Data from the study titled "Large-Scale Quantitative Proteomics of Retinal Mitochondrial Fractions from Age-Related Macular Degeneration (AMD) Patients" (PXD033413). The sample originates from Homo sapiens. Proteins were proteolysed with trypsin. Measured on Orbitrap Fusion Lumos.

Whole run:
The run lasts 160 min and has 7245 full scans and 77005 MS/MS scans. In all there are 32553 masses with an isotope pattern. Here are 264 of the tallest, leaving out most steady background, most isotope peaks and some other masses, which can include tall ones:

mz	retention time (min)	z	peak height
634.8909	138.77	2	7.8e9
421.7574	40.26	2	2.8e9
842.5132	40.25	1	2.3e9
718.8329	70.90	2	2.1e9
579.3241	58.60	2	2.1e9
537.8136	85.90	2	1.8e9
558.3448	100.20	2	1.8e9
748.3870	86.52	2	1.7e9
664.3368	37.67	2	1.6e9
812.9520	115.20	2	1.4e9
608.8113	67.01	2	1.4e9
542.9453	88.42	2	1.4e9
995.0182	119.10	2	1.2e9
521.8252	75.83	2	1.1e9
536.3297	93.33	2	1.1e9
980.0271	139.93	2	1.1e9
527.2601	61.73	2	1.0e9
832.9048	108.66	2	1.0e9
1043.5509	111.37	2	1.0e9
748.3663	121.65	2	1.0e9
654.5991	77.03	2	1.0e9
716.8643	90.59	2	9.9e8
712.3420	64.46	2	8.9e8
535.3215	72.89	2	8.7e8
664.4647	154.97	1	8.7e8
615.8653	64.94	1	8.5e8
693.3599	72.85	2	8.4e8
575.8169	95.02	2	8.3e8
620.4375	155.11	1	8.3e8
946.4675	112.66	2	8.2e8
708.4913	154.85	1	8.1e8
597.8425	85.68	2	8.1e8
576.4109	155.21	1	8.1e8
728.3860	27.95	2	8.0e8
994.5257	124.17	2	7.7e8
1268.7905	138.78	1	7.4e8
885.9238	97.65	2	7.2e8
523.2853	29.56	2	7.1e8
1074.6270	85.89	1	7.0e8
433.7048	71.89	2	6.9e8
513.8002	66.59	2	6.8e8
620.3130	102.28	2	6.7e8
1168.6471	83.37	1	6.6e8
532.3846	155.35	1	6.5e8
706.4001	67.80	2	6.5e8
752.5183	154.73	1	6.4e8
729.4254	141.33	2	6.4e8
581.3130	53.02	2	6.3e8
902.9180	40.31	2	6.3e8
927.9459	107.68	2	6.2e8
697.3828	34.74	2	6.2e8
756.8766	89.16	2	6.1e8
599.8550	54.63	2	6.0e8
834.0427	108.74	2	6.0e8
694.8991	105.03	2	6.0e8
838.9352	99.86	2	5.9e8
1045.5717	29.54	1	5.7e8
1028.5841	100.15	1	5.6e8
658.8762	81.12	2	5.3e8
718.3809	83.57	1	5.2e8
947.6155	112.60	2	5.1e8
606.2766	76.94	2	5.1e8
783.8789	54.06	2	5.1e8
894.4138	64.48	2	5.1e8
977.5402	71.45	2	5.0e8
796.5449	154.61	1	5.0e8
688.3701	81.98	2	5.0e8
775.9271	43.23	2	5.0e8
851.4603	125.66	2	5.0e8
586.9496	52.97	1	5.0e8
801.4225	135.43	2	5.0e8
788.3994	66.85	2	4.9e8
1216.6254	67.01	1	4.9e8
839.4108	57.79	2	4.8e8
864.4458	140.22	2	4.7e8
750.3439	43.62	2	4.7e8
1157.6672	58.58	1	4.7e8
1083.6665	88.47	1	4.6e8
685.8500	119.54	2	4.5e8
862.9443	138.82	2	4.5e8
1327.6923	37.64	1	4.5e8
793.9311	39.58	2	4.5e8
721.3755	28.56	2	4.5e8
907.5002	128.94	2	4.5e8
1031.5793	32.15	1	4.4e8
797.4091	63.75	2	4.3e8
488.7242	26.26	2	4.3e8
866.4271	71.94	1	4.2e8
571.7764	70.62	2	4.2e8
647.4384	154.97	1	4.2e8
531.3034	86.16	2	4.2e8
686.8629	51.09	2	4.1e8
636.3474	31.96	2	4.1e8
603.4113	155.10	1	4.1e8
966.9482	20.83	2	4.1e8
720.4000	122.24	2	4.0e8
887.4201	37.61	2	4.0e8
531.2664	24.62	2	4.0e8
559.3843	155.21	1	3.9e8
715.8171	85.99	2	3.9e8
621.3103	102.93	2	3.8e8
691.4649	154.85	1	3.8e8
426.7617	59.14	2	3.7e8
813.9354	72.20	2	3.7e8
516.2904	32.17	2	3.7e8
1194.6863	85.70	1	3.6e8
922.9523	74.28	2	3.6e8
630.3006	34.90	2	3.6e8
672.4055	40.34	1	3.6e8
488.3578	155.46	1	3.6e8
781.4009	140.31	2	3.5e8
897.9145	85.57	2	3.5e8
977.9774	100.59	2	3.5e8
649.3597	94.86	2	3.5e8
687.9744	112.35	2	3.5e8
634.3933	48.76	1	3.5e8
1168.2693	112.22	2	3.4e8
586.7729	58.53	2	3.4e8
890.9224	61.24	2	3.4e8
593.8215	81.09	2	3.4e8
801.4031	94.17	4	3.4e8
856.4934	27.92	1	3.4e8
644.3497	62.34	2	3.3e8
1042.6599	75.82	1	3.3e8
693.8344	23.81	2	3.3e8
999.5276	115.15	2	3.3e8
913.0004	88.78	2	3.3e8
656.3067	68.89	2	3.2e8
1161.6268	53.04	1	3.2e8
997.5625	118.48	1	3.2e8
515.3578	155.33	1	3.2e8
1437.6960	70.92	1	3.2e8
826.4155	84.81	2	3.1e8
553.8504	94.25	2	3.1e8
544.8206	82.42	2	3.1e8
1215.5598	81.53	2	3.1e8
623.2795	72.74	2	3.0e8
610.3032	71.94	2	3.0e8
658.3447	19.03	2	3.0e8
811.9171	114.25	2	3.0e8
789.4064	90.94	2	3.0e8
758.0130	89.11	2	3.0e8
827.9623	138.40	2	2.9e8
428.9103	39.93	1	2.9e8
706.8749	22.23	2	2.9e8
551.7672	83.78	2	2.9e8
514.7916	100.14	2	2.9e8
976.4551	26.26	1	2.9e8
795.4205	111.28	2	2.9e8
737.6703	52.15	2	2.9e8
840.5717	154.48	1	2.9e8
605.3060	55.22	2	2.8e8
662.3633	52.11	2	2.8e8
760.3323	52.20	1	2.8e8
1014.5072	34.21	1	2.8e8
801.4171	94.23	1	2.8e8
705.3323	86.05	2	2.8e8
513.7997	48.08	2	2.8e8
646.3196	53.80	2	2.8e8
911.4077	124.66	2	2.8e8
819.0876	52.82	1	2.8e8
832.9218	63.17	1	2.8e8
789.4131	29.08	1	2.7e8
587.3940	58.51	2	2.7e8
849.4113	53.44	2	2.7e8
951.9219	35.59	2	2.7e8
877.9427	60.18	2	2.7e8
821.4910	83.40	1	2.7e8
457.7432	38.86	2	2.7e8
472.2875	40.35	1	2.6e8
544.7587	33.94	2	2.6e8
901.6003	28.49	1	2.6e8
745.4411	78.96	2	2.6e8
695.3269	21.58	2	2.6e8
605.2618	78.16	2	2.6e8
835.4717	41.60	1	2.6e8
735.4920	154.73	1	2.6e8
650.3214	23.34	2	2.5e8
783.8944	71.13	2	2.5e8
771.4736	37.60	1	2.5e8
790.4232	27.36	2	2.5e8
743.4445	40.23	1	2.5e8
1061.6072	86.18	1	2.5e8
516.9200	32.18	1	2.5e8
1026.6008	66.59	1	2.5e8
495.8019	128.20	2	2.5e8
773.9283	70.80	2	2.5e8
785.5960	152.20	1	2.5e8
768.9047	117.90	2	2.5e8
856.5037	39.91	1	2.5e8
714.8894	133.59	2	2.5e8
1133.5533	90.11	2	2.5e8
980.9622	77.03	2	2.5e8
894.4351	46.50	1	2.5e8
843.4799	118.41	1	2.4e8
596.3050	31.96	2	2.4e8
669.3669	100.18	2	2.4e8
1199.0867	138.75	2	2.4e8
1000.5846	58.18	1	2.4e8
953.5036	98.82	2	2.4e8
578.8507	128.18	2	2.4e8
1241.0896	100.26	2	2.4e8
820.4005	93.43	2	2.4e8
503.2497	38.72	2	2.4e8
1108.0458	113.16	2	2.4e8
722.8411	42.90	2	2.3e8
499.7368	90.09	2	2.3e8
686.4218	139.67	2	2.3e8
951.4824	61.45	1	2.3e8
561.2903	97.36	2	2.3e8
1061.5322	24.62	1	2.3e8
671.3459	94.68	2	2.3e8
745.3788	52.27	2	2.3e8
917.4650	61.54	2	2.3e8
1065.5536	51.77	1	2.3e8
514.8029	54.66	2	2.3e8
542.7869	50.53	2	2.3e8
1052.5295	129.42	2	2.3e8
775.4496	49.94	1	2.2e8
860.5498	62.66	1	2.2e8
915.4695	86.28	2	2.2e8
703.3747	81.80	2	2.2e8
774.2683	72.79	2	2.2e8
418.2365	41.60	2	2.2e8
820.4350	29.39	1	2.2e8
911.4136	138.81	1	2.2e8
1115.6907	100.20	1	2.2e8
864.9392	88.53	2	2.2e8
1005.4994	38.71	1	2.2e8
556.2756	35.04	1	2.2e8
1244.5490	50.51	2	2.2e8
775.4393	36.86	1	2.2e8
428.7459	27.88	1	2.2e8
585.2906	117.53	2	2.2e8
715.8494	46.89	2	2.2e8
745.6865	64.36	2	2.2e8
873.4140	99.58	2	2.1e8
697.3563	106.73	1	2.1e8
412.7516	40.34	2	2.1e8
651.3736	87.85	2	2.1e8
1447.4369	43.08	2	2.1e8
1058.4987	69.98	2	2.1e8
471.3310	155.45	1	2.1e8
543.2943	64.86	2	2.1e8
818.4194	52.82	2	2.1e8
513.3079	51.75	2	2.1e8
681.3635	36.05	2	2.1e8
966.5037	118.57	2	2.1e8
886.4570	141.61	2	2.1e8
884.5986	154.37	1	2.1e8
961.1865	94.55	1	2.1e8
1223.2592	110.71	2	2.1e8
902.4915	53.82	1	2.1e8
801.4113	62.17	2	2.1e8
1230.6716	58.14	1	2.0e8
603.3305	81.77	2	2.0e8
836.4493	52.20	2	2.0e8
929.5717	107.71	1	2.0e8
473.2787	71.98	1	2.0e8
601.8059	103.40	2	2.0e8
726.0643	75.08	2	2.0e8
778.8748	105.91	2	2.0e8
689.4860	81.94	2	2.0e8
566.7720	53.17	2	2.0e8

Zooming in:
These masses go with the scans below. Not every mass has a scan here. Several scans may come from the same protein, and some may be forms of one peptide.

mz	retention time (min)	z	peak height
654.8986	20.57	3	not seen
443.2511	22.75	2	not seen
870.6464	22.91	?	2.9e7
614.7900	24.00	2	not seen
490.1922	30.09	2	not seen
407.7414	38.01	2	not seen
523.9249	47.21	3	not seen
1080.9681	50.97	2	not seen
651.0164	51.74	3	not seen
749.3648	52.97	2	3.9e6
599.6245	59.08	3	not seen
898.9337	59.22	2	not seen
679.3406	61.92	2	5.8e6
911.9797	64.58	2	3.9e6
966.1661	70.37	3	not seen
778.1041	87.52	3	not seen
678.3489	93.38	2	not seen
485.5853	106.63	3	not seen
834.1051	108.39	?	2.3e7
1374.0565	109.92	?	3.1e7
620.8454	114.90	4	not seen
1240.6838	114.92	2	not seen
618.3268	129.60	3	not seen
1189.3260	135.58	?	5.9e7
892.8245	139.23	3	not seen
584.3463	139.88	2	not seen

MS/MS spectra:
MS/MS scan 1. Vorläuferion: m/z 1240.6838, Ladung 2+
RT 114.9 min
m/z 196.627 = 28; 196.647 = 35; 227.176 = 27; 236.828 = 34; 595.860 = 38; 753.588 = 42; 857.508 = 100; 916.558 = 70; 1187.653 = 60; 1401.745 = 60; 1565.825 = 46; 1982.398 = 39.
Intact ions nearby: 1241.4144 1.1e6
What it could be:
  LLSFLKDVYVDSKDPVSSLQVK, probability 60%
  another sequence or form, probability 40%
Peaks accounted for:
857.508  y8
1187.653  y11
1401.745  y13
227.176  b2
916.558  b8

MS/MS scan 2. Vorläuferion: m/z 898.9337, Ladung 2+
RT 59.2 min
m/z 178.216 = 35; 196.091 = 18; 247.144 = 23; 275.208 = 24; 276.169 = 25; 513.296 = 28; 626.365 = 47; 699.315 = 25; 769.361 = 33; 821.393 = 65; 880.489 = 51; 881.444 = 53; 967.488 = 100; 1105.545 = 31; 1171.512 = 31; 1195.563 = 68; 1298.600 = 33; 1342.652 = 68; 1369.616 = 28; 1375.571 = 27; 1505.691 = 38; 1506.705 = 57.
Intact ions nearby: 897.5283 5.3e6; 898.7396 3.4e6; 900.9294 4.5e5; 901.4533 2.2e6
What it could be:
  KYYFNNPEDGFFKK, probability 99%
Peaks accounted for:
275.208  y2
626.365  y5
967.488  y8
1195.563  y10
1342.652  y11
1505.691  y12
1171.512  b9
1375.571  b11
699.315  b5-NH3
276.169  FK internal
1506.705  y12 isotope

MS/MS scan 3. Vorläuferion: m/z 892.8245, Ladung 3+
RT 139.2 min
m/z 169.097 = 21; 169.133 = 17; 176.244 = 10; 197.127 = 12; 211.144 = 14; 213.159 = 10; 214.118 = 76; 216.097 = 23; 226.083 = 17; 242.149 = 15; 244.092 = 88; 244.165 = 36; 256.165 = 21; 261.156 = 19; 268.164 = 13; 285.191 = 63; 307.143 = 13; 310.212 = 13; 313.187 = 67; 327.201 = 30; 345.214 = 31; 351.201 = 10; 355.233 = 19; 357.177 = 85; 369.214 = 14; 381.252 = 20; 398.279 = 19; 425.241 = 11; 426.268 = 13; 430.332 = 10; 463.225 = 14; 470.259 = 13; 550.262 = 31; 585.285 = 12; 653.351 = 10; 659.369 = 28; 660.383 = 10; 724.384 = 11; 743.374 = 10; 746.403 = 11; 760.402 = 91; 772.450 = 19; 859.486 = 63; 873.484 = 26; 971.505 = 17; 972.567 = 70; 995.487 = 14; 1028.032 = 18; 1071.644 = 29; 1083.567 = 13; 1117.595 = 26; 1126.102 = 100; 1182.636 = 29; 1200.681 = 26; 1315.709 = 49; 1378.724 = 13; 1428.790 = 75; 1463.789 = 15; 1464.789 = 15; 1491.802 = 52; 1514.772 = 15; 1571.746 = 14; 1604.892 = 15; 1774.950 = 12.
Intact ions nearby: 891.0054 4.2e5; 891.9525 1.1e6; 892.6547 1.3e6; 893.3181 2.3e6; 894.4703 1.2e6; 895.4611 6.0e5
What it could be:
  AAAVLPVLDLAQRQNGWLPISAMNK, probability 90%
Peaks accounted for:
261.156  y2
463.225  y4
550.262  y5
760.402  y7
873.484  y8
1514.772  y13
971.505  y17++
1028.032  y18++
1126.102  y20++
1182.636  y21++
214.118  b3
313.187  b4
426.268  b5
743.374  y7-NH3
1117.595  y20-NH3++
285.191  a4
242.149  AAV internal
310.212  VLP internal
355.233  AAVL internal
369.214  PISA internal
425.241  PVLD internal
Probably co-isolated: NEILDEVISLSQVTPK, charge 2, m/z 892.98; its peaks: b2 244.092, y2 244.165, y3 345.214, b3 357.177, b4 470.259, b5 585.285, y6 659.369, y7 772.450, y8 859.486, y9 972.567, y10 1071.644, y11 1200.681, y12 1315.709, y13 1428.790

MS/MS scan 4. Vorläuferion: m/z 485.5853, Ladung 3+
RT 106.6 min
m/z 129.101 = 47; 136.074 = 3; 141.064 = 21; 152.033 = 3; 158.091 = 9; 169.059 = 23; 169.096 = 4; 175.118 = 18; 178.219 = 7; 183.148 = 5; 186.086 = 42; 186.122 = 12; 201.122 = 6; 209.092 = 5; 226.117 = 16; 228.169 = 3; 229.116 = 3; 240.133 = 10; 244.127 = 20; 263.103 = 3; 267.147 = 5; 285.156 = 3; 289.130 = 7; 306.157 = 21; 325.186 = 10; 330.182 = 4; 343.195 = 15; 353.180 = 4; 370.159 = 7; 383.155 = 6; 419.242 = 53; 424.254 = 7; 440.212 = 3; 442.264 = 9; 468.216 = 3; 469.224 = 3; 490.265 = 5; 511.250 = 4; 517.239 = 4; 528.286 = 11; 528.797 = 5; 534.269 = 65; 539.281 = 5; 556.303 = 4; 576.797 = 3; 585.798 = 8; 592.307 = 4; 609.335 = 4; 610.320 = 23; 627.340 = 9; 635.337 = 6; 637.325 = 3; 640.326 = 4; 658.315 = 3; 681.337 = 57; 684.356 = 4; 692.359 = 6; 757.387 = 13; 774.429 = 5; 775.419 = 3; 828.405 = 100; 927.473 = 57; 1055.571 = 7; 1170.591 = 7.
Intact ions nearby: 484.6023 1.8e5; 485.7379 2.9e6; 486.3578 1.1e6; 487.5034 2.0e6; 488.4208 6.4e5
What it could be:
  ANVDKVFFDLMR, probability 99%
Peaks accounted for:
175.118  y1
306.157  y2
419.242  y3
534.269  y4
681.337  y5
828.405  y6
927.473  y7
1055.571  y8
1170.591  y9
585.798  y9++
635.337  y10++
692.359  y11++
186.086  b2
285.156  b3
528.286  b5
627.340  b6
774.429  b7
289.130  y2-NH3
517.239  y4-NH3
576.797  y9-H2O++
169.059  b2-NH3
267.147  b3-H2O
383.155  b4-NH3
511.250  b5-NH3
609.335  b6-H2O
610.320  b6-NH3
757.387  b7-NH3
158.091  a2
201.122  DL-CO internal
228.169  KV internal
229.116  DL internal
244.127  DK internal
263.103  FD internal
343.195  VDK internal
442.264  VDKV internal
490.265  DKVF internal

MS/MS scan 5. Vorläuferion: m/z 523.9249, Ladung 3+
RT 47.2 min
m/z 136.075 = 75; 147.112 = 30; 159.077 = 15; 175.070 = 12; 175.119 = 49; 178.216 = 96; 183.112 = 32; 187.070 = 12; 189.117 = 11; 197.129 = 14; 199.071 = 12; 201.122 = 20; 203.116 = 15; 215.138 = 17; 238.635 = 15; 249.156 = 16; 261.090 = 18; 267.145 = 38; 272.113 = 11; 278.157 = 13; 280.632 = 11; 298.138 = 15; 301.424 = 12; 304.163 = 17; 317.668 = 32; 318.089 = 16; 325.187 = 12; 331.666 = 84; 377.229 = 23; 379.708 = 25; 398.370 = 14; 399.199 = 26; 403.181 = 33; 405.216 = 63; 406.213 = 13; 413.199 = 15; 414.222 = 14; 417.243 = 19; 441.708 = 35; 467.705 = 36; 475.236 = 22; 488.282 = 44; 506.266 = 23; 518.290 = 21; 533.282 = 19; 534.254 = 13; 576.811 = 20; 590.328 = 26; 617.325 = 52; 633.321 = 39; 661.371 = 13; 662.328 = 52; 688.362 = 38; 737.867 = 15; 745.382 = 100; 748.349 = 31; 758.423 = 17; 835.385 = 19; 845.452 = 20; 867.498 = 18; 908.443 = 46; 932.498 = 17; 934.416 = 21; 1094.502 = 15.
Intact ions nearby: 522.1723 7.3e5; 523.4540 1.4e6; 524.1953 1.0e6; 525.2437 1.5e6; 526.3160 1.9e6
What it could be:
  M(+15.99)EAVVNLYQEVMK, probability 90%
Peaks accounted for:
147.112  y1
278.157  y2
377.229  y3
189.117  y3++
506.266  y4
317.668  y5++
399.199  y6++
136.075  imm Y

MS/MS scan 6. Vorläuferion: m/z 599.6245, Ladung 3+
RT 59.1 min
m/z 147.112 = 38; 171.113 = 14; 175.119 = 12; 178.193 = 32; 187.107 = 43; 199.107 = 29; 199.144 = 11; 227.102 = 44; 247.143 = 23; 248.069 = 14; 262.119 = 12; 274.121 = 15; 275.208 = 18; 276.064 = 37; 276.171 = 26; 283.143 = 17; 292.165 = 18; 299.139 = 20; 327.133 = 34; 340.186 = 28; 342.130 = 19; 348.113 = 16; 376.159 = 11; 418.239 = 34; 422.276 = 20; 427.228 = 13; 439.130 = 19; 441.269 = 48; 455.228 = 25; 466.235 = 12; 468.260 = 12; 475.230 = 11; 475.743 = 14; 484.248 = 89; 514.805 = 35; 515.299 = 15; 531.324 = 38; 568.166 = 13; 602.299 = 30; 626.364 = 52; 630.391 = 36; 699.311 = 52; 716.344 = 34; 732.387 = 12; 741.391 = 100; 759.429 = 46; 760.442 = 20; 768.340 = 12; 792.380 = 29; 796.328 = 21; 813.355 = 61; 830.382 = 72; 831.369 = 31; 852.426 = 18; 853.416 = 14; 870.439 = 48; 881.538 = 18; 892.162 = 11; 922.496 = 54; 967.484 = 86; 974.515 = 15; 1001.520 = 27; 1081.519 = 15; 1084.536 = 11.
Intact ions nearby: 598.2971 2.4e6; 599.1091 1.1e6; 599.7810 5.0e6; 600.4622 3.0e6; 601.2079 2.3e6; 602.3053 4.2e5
The same neutral mass as scan 2, at another charge and at about the same time. The peaks in common include that scan's y2, y5 and y8.
What it could be:
  KYYFNNPEDGFFKK, probability 99%
Peaks accounted for:
147.112  y1
275.208  y2
422.276  y3
626.364  y5
741.391  y6
870.439  y7
967.484  y8
484.248  y8++
1081.519  y9
292.165  b2
455.228  b3
602.299  b4
716.344  b5
830.382  b6
852.426  y7-H2O
853.416  y7-NH3
699.311  b5-NH3
813.355  b6-NH3
427.228  a3
199.107  PE-CO internal
227.102  PE internal
262.119  FN internal
276.171  FK internal
299.139  YY-CO internal
327.133  YY internal
342.130  PED internal
376.159  FNN internal
Probably co-isolated: DC(+57.02)YEVLGVSR, charge 2, m/z 599.28; its peaks: y1 175.119, b2 276.064, y4 418.239, b3 439.130, y5 531.324, b4 568.166, y6 630.391, y8 922.496

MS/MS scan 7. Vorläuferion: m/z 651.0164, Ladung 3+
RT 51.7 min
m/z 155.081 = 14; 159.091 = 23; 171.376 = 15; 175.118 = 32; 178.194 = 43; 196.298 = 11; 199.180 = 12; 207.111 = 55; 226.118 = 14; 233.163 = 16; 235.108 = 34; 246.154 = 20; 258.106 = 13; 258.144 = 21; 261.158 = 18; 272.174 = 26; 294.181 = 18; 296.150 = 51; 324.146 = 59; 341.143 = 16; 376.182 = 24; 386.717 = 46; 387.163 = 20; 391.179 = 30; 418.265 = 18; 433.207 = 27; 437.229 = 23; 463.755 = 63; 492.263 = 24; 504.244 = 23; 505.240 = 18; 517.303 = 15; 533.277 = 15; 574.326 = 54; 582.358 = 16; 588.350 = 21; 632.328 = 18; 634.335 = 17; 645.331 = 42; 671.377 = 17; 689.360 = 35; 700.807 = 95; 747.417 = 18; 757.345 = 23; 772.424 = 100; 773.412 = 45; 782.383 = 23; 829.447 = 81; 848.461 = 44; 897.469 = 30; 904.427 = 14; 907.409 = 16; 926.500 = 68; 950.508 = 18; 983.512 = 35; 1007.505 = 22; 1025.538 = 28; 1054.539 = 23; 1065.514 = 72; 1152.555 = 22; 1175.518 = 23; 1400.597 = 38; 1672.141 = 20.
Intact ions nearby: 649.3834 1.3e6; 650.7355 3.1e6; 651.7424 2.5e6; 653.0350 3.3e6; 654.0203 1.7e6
What it could be:
  KVQFAPPEAGPGPSAQTIR, probability 99%
Peaks accounted for:
175.118  y1
517.303  y4
588.350  y5
772.424  y7
386.717  y7++
829.447  y8
926.500  y9
463.755  y9++
983.512  y10
492.263  y10++
1054.539  y11
689.360  y14++
574.326  b5
671.377  b6
897.469  b8
1025.538  b10
632.328  y13-NH3++
950.508  b9-H2O
1007.505  b10-H2O
645.331  p-NH3+++
226.118  AGP internal
258.106  EAG internal

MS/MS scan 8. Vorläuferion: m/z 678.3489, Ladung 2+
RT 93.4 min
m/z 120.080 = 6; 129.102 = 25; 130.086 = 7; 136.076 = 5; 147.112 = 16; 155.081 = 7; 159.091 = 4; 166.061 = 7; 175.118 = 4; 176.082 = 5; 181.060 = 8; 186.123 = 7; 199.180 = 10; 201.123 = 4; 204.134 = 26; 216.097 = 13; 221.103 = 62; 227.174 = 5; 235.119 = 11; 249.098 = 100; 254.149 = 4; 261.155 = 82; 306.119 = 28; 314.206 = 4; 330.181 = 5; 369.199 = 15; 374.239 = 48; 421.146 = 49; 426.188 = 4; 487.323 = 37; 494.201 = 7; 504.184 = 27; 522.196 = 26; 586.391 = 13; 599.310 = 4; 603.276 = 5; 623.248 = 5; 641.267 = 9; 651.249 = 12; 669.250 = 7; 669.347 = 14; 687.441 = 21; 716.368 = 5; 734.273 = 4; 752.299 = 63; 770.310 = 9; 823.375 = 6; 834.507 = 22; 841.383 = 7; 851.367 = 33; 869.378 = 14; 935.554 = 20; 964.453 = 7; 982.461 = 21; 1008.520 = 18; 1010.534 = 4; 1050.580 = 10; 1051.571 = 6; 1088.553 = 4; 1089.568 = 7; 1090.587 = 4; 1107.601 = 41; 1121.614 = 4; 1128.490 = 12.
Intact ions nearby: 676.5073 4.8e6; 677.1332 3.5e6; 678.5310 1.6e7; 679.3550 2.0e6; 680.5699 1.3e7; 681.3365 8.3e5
What it could be:
  (-17.03)-QHGDTFTVLLGGK, probability 99%
Peaks accounted for:
147.112  y1
204.134  y2
261.155  y3
374.239  y4
487.323  y5
586.391  y6
687.441  y7
834.507  y8
935.554  y9
1050.580  y10
1107.601  y11
249.098  b2
306.119  b3
421.146  b4
522.196  b5
770.310  b7
869.378  b8
982.461  b9
129.102  y1-H2O
130.086  y1-NH3
186.123  y2-H2O
504.184  b5-H2O
651.249  b6-H2O
752.299  b7-H2O
851.367  b8-H2O
426.188  b8-H2O++
964.453  b9-H2O
221.103  a2
494.201  a5
841.383  a8
669.347  p-H2O++
199.180  LL-CO internal
201.123  TV internal
227.174  LL internal
314.206  TVL internal
120.080  imm F

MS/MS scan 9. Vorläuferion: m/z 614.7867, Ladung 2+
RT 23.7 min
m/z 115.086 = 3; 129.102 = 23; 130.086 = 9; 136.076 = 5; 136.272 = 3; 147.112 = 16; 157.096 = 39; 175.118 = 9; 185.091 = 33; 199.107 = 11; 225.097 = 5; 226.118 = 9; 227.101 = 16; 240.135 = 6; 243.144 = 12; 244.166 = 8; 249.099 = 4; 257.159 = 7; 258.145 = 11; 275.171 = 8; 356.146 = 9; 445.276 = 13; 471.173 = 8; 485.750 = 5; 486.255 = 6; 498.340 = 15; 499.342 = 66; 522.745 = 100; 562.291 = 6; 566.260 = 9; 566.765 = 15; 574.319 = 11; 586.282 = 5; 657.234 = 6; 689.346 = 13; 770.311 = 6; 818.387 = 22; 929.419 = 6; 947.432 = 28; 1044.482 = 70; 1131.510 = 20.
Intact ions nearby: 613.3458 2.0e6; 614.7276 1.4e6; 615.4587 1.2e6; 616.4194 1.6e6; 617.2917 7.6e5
What it could be:
  PSPEEDEGIQK, probability 99%
Peaks accounted for:
147.112  y1
275.171  y2
445.276  y4
574.319  y5
689.346  y6
818.387  y7
947.432  y8
1044.482  y9
522.745  y9++
1131.510  y10
566.260  y10++
185.091  b2
129.102  y1-H2O
130.086  y1-NH3
257.159  y2-H2O
258.145  y2-NH3
929.419  y8-H2O
157.096  a2
199.107  PE-CO internal
227.101  PE internal
356.146  PEE internal
471.173  PEED internal
657.234  PEEDEG internal

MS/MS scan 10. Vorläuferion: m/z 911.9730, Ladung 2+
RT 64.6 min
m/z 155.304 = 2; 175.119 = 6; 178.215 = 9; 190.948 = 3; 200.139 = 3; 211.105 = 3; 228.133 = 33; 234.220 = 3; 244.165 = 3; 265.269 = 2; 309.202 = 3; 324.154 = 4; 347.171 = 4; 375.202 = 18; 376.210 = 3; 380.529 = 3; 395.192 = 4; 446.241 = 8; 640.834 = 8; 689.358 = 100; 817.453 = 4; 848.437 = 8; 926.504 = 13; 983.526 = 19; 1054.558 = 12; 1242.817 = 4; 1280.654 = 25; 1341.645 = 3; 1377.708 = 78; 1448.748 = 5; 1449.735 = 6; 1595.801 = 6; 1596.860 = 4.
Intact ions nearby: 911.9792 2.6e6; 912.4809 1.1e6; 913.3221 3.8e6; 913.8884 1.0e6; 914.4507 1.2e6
Against scan 7, this peptide measures about 128.10 Da lighter. Shared peaks include that scan's y1, y9, y10, y11 and y14++. Shifted by that mass: that scan's b5 to 446.241 (b4 here).
What it could be:
  VQFAPPEAGPGPSAQTIR, probability 90%
Peaks accounted for:
175.119  y1
926.504  y9
983.526  y10
1054.558  y11
1280.654  y13
640.834  y13++
1377.708  y14
689.358  y14++
1448.748  y15
1595.801  y16
228.133  b2
375.202  b3
446.241  b4
211.105  b2-NH3
200.139  a2
324.154  PPE internal
347.171  QFA internal
395.192  APPE internal

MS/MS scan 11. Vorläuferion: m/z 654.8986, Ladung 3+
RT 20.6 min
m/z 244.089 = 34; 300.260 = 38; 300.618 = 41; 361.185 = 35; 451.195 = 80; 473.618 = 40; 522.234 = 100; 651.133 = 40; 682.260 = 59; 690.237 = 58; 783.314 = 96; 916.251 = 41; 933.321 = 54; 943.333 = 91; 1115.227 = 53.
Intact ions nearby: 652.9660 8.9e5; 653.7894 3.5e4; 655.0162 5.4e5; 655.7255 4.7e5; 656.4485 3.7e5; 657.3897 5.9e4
What it could be:
  PNC(+57.02)SC(+57.02)AAGDSC(+57.02)TC(+57.02)AGSC(+57.02)K, probability 90%
Peaks accounted for:
451.195  y4
522.234  y5
682.260  y6
783.314  y7
943.333  y8
690.237  b6
933.321  b9

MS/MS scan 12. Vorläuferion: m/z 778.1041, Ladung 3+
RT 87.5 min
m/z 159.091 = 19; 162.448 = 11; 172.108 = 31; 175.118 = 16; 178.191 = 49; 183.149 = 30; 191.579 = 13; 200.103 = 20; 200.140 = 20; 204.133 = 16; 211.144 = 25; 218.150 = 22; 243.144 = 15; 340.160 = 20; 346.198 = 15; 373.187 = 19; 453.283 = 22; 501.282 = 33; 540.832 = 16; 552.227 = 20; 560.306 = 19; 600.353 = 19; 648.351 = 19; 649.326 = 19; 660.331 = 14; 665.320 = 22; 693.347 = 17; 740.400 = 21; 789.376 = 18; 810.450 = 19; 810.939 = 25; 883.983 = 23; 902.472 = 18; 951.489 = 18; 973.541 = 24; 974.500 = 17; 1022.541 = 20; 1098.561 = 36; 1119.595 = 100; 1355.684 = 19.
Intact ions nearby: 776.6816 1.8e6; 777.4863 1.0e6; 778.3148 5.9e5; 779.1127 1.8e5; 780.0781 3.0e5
What it could be:
  IPLNKFPGFAKPGTEQYLLAK, probability 90%
Peaks accounted for:
218.150  y2
1022.541  y9
1119.595  y10
560.306  y10++
810.450  y15++
883.983  y16++
211.144  b2
200.140  y2-H2O
183.149  a2
373.187  PGFA internal
453.283  PLNK internal
501.282  PGFAK internal
600.353  PLNKF internal

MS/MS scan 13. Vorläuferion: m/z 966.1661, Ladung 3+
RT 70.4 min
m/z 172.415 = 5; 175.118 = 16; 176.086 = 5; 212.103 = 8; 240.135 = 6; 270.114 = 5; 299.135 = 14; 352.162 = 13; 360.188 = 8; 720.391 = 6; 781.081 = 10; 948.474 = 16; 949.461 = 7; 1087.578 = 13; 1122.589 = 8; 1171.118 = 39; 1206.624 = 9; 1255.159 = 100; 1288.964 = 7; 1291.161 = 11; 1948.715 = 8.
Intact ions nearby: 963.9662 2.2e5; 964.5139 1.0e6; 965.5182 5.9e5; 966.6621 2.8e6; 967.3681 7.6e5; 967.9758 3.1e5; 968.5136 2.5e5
What it could be:
  ASASAPAPASATEILLTPAREEQPPQHR, probability 60%
  another sequence or form, probability 40%
Peaks accounted for:
175.118  y1
1122.589  y20++
1171.118  y21++
1206.624  y22++
1255.159  y23++
212.103  b3-H2O
299.135  b4-H2O
240.135  APA internal

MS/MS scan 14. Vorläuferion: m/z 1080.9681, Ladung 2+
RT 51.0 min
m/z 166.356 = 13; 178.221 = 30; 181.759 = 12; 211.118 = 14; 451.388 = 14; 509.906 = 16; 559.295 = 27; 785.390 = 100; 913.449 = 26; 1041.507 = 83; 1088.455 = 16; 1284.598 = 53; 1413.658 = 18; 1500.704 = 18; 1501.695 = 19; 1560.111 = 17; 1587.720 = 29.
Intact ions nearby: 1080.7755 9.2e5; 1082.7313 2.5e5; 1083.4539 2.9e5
What it could be:
  SGNWESSEGWGAQPEGAGAQR, probability 90%
Peaks accounted for:
559.295  y6
785.390  y8
913.449  y9
1041.507  y11
1284.598  y13
1413.658  y14
1587.720  y16

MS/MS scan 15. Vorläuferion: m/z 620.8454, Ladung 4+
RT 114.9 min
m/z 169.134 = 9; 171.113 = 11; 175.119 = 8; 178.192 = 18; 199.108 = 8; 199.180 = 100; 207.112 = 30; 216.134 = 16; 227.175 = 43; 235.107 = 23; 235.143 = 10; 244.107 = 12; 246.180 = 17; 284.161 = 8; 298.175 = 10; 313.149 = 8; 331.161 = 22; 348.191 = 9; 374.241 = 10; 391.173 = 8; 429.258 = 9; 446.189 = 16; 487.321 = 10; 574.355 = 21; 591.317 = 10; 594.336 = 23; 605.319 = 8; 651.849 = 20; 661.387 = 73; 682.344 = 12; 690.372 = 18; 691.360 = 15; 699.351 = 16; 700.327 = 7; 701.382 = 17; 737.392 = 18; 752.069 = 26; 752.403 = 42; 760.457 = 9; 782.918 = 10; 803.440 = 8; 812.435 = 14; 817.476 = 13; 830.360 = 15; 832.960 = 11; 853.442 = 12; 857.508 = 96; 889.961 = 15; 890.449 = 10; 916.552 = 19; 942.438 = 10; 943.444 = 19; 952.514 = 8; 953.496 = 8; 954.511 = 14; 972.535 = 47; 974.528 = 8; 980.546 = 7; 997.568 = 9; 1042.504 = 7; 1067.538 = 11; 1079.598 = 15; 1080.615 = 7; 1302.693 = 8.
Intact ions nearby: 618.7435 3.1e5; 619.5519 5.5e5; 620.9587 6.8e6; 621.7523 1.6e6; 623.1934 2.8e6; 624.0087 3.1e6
What it could be:
  LLSFLKDVYVDSKDPVSSLQVK, probability 99%
Peaks accounted for:
246.180  y2
374.241  y3
487.321  y4
661.387  y6
760.457  y7
857.508  y8
429.258  y8++
972.535  y9
594.336  y11++
1302.693  y12
651.849  y12++
701.382  y13++
782.918  y14++
889.961  y16++
752.069  y20+++
227.175  b2
574.355  b5
817.476  b7
916.552  b8
812.435  b14++
199.180  a2
207.112  SF-CO internal
216.134  SK internal
235.107  SF internal
284.161  PVS internal
313.149  DSK-H2O internal
331.161  DSK internal
348.191  LSF internal
446.189  DSKD internal
752.403  y20+++ isotope

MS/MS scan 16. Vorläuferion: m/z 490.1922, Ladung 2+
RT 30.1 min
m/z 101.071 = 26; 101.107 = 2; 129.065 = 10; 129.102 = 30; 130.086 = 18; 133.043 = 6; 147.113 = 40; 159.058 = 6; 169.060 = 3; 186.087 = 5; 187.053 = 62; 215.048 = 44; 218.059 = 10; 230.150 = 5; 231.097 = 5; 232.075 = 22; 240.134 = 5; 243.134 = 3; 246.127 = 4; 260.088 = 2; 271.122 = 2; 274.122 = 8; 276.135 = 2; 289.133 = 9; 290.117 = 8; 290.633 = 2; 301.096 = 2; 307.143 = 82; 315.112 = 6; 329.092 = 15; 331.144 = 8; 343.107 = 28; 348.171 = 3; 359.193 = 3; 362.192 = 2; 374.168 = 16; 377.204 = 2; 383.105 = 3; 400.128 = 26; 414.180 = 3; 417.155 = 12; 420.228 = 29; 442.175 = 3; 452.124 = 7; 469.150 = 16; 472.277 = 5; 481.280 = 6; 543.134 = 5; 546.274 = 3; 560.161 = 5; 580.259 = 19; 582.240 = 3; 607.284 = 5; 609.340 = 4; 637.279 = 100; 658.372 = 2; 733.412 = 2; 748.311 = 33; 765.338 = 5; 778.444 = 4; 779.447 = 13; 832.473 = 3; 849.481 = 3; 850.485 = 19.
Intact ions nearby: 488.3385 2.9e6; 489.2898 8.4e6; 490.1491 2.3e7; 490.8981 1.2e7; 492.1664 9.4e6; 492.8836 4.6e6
What it could be:
  C(+39.99)AQGC(+57.02)IC(+57.02)K, probability 75%
  another sequence or form, probability 25%
Peaks accounted for:
147.113  y1
307.143  y2
420.228  y3
580.259  y4
290.633  y4++
637.279  y5
765.338  y6
215.048  b2
343.107  b3
400.128  b4
560.161  b5
129.102  y1-H2O
130.086  y1-NH3
289.133  y2-H2O
290.117  y2-NH3
748.311  y6-NH3
383.105  b4-NH3
543.134  b5-NH3
187.053  a2
315.112  a3
186.087  QG internal
218.059  GC(+57.02) internal
246.127  C(+57.02)I-CO internal
274.122  C(+57.02)I internal
331.144  GC(+57.02)I internal
417.155  AQGC(+57.02) internal
101.071  imm Q
101.107  imm K
133.043  imm C(cam)

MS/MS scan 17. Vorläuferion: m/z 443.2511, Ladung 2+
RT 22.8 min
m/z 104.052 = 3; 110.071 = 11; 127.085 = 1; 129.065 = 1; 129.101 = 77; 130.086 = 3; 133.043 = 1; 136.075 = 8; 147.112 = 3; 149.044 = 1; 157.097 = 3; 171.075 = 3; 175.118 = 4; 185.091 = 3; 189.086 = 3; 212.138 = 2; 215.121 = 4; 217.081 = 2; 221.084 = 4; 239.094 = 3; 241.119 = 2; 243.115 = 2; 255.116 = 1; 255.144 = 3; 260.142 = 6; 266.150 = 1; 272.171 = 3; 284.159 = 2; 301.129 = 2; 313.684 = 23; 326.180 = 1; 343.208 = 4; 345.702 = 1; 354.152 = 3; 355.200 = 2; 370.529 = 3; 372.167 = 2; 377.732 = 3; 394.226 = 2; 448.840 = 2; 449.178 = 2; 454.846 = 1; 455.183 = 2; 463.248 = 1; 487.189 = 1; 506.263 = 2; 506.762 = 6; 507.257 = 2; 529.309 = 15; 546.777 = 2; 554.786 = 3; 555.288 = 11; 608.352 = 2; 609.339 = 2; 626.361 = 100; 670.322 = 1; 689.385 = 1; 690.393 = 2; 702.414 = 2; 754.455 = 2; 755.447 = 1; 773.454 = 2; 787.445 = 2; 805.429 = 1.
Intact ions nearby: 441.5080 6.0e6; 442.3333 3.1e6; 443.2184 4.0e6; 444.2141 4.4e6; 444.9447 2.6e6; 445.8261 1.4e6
What it could be:
  MKPSVAPR, probability 99%
Peaks accounted for:
175.118  y1
272.171  y2
343.208  y3
529.309  y5
626.361  y6
313.684  y6++
754.455  y7
377.732  y7++
260.142  b2
255.144  y2-NH3
326.180  y3-NH3
608.352  y6-H2O
609.339  y6-NH3
243.115  b2-NH3
157.097  PS-CO internal
185.091  PS internal
266.150  PSV-H2O internal
284.159  PSV internal
104.052  imm M

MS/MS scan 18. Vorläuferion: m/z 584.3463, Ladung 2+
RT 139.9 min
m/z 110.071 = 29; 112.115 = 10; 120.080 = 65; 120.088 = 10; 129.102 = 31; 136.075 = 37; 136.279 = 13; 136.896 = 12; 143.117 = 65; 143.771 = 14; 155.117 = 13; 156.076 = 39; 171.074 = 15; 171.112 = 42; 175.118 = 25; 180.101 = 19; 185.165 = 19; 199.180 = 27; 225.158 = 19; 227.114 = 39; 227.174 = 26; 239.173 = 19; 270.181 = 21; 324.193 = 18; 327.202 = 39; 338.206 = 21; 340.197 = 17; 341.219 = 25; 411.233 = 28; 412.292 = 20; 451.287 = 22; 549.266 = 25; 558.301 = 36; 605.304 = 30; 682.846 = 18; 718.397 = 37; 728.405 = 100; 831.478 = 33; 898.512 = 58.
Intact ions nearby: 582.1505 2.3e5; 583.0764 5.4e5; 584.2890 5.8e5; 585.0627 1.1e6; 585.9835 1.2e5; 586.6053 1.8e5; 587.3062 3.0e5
What it could be:
  GLVGIGLFALAH, probability 99%
Peaks accounted for:
156.076  y1
227.114  y2
340.197  y3
411.233  y4
558.301  y5
728.405  y7
898.512  y9
171.112  b2
270.181  b3
327.202  b4
143.117  a2
341.219  GIGL internal
110.071  imm H
120.080  imm F

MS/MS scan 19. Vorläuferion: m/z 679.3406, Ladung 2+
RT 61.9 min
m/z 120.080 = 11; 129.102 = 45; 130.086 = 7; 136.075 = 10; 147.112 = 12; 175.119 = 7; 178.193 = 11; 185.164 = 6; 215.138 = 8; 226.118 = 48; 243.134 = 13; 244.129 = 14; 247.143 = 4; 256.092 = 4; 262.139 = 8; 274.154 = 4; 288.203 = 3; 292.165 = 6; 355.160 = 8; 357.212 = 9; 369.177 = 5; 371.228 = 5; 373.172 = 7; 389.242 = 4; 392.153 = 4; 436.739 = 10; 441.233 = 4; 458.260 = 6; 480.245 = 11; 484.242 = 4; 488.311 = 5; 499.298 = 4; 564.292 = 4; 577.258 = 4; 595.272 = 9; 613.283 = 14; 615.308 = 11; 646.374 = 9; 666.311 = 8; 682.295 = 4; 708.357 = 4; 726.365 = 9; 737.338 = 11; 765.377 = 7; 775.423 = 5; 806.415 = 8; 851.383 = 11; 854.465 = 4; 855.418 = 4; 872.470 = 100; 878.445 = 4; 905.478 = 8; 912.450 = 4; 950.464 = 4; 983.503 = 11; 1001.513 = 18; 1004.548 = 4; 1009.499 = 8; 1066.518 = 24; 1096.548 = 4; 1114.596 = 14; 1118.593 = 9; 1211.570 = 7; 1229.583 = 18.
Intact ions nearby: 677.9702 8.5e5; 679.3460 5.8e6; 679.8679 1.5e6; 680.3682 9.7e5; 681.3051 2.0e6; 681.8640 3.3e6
What it could be:
  KYGPFVADFADK, probability 99%
Peaks accounted for:
147.112  y1
262.139  y2
480.245  y4
595.272  y5
666.311  y6
765.377  y7
912.450  y8
1009.499  y9
1066.518  y10
1229.583  y11
292.165  b2
878.445  b8
1096.548  b10
1211.570  b11
129.102  y1-H2O
130.086  y1-NH3
244.129  y2-H2O
577.258  y5-H2O
274.154  b2-H2O
120.080  imm F
136.075  imm Y
Probably co-isolated: GSVLEPEGTVEIK, charge 2, m/z 679.36; its peaks: b4 357.212, y3 389.242, y4 488.311, y6 646.374, y7 775.423, y8 872.470, y9 1001.513, y10 1114.596

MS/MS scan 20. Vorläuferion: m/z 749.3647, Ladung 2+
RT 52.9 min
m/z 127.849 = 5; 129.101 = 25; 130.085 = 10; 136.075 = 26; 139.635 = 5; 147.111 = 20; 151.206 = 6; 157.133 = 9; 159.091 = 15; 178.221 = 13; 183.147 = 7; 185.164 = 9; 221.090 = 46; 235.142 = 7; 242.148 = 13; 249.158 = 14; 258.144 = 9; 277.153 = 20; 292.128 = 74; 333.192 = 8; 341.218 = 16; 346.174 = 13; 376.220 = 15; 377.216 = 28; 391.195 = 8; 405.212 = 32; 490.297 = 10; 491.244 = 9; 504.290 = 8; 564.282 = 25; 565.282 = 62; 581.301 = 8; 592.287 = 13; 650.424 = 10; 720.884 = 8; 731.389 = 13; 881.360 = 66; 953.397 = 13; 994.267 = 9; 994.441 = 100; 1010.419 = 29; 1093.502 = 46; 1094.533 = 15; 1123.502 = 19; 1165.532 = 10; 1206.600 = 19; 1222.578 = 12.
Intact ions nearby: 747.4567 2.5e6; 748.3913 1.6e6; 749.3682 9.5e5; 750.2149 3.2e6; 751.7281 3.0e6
What it could be:
  YGALVIC(+57.02)ETSEQK, probability 99%
Peaks accounted for:
147.111  y1
491.244  y4
592.287  y5
881.360  y7
994.441  y8
1093.502  y9
1206.600  y10
221.090  b2
292.128  b3
405.212  b4
504.290  b5
1094.533  b10
129.101  y1-H2O
130.085  y1-NH3
258.144  y2-NH3
377.216  a4
242.148  GAL internal
341.218  GALV internal
136.075  imm Y

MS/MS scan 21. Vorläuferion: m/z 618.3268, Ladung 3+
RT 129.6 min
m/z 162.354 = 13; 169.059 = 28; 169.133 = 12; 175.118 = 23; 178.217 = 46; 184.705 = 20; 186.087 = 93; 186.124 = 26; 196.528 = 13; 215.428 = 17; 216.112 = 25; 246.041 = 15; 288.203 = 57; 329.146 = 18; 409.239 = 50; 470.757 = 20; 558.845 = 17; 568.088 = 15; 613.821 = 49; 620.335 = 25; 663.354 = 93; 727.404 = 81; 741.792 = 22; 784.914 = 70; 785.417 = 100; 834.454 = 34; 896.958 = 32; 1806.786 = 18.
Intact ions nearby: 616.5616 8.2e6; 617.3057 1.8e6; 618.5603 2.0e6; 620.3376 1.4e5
Relative to scan 4, the neutral mass is about 398.22 Da heavier. Recurring here: that scan's b2 and y1. Moved by the same mass, divided by the ion's charge: that scan's y9++ to 784.914 (y12++ here), y10++ to 834.454 (y13++ here).
What it could be:
  ANVDKVFFDLMREIR, probability 99%
Peaks accounted for:
175.118  y1
288.203  y2
409.239  y6++
613.821  y9++
663.354  y10++
727.404  y11++
784.914  y12++
834.454  y13++
186.087  b2
169.059  b2-NH3
329.146  NVD internal
785.417  y12++ isotope

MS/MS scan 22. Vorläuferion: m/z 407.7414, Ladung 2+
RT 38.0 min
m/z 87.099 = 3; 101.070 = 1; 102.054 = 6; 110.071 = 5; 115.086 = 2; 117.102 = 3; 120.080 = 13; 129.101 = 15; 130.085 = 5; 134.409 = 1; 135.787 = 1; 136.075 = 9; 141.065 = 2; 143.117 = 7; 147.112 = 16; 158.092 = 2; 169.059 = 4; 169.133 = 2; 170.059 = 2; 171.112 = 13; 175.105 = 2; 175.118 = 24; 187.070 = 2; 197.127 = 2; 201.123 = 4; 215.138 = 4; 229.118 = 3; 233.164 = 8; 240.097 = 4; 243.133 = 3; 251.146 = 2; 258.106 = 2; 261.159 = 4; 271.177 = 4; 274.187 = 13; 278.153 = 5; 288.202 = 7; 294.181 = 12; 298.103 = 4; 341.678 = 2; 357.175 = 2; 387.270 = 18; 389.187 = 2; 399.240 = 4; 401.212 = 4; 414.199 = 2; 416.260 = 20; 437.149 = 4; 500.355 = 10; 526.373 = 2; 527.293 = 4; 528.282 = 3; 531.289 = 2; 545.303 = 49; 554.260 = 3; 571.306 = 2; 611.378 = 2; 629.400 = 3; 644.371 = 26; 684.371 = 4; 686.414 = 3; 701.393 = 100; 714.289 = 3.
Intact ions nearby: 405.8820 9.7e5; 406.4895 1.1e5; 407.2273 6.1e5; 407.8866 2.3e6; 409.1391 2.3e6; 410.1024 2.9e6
What it could be:
  LGVEQLR, probability 95%
Peaks accounted for:
175.118  y1
288.202  y2
416.260  y3
545.303  y4
644.371  y5
701.393  y6
171.112  b2
158.092  y1-NH3
271.177  y2-NH3
527.293  y4-H2O
684.371  y6-NH3
143.117  a2
201.123  VE-CO internal
229.118  VE internal
240.097  EQ-H2O internal
258.106  EQ internal
357.175  VEQ internal
414.199  GVEQ internal
101.070  imm Q
102.054  imm E

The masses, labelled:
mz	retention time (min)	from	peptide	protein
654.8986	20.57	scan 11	PNC(+57.02)SC(+57.02)AAGDSC(+57.02)TC(+57.02)AGSC(+57.02)K	MT2A
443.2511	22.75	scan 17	MKPSVAPR	NDUFAF4
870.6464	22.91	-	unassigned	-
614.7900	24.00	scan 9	PSPEEDEGIQK	CNPY3
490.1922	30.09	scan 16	C(+39.99)AQGC(+57.02)IC(+57.02)K (uncertain)	MT2A (or a close relative), if the peptide is right
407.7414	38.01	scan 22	LGVEQLR	PTPMT1 (or a close relative)
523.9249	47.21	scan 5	M(+15.99)EAVVNLYQEVMK	ELOVL1
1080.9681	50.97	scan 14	SGNWESSEGWGAQPEGAGAQR	SNX9
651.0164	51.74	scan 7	KVQFAPPEAGPGPSAQTIR	ARR3
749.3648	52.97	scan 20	YGALVIC(+57.02)ETSEQK	TSFM
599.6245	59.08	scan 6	KYYFNNPEDGFFKK	EMC3
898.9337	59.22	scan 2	KYYFNNPEDGFFKK	EMC3
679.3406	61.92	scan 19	KYGPFVADFADK	ATP5PB
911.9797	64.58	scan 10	VQFAPPEAGPGPSAQTIR	ARR3
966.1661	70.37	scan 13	ASASAPAPASATEILLTPAREEQPPQHR (uncertain)	ITM2C, if the peptide is right
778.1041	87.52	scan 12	IPLNKFPGFAKPGTEQYLLAK	SNX9
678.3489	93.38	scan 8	(-17.03)-QHGDTFTVLLGGK	CYP7B1
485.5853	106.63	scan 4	ANVDKVFFDLMR	RALB (or a close relative)
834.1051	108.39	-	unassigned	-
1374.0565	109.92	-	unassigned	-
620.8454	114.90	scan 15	LLSFLKDVYVDSKDPVSSLQVK	NDUFAF4
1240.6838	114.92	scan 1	LLSFLKDVYVDSKDPVSSLQVK (uncertain)	NDUFAF4, if the peptide is right
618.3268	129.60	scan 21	ANVDKVFFDLMREIR	RALB (or a close relative)
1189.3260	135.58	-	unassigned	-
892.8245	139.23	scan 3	AAAVLPVLDLAQRQNGWLPISAMNK	NDUFV2
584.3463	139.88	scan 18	GLVGIGLFALAH	MMGT1

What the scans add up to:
- Scans 4 and 21: 2 peptides of Ras-related protein Ral-B (RALB, P11234). These scans cover residues 163-177 of its 206 residues. Each could also come from a close relative.
- Scans 7 and 10: 2 peptides of Arrestin-C (ARR3, P36575). These scans cover residues 167-185 of its 388 residues.
- Scans 12 and 14: 2 peptides of Sorting nexin-9 (SNX9, Q9Y5X1). These scans cover residues 116-136 and 203-223 of its 595 residues.
- Scans 15 and 17: 2 peptides of NADH dehydrogenase [ubiquinone] 1 alpha subcomplex assembly factor 4 (NDUFAF4, Q9P032). These scans cover residues 25-32 and 61-82 of its 175 residues. Scan 1 may belong here too.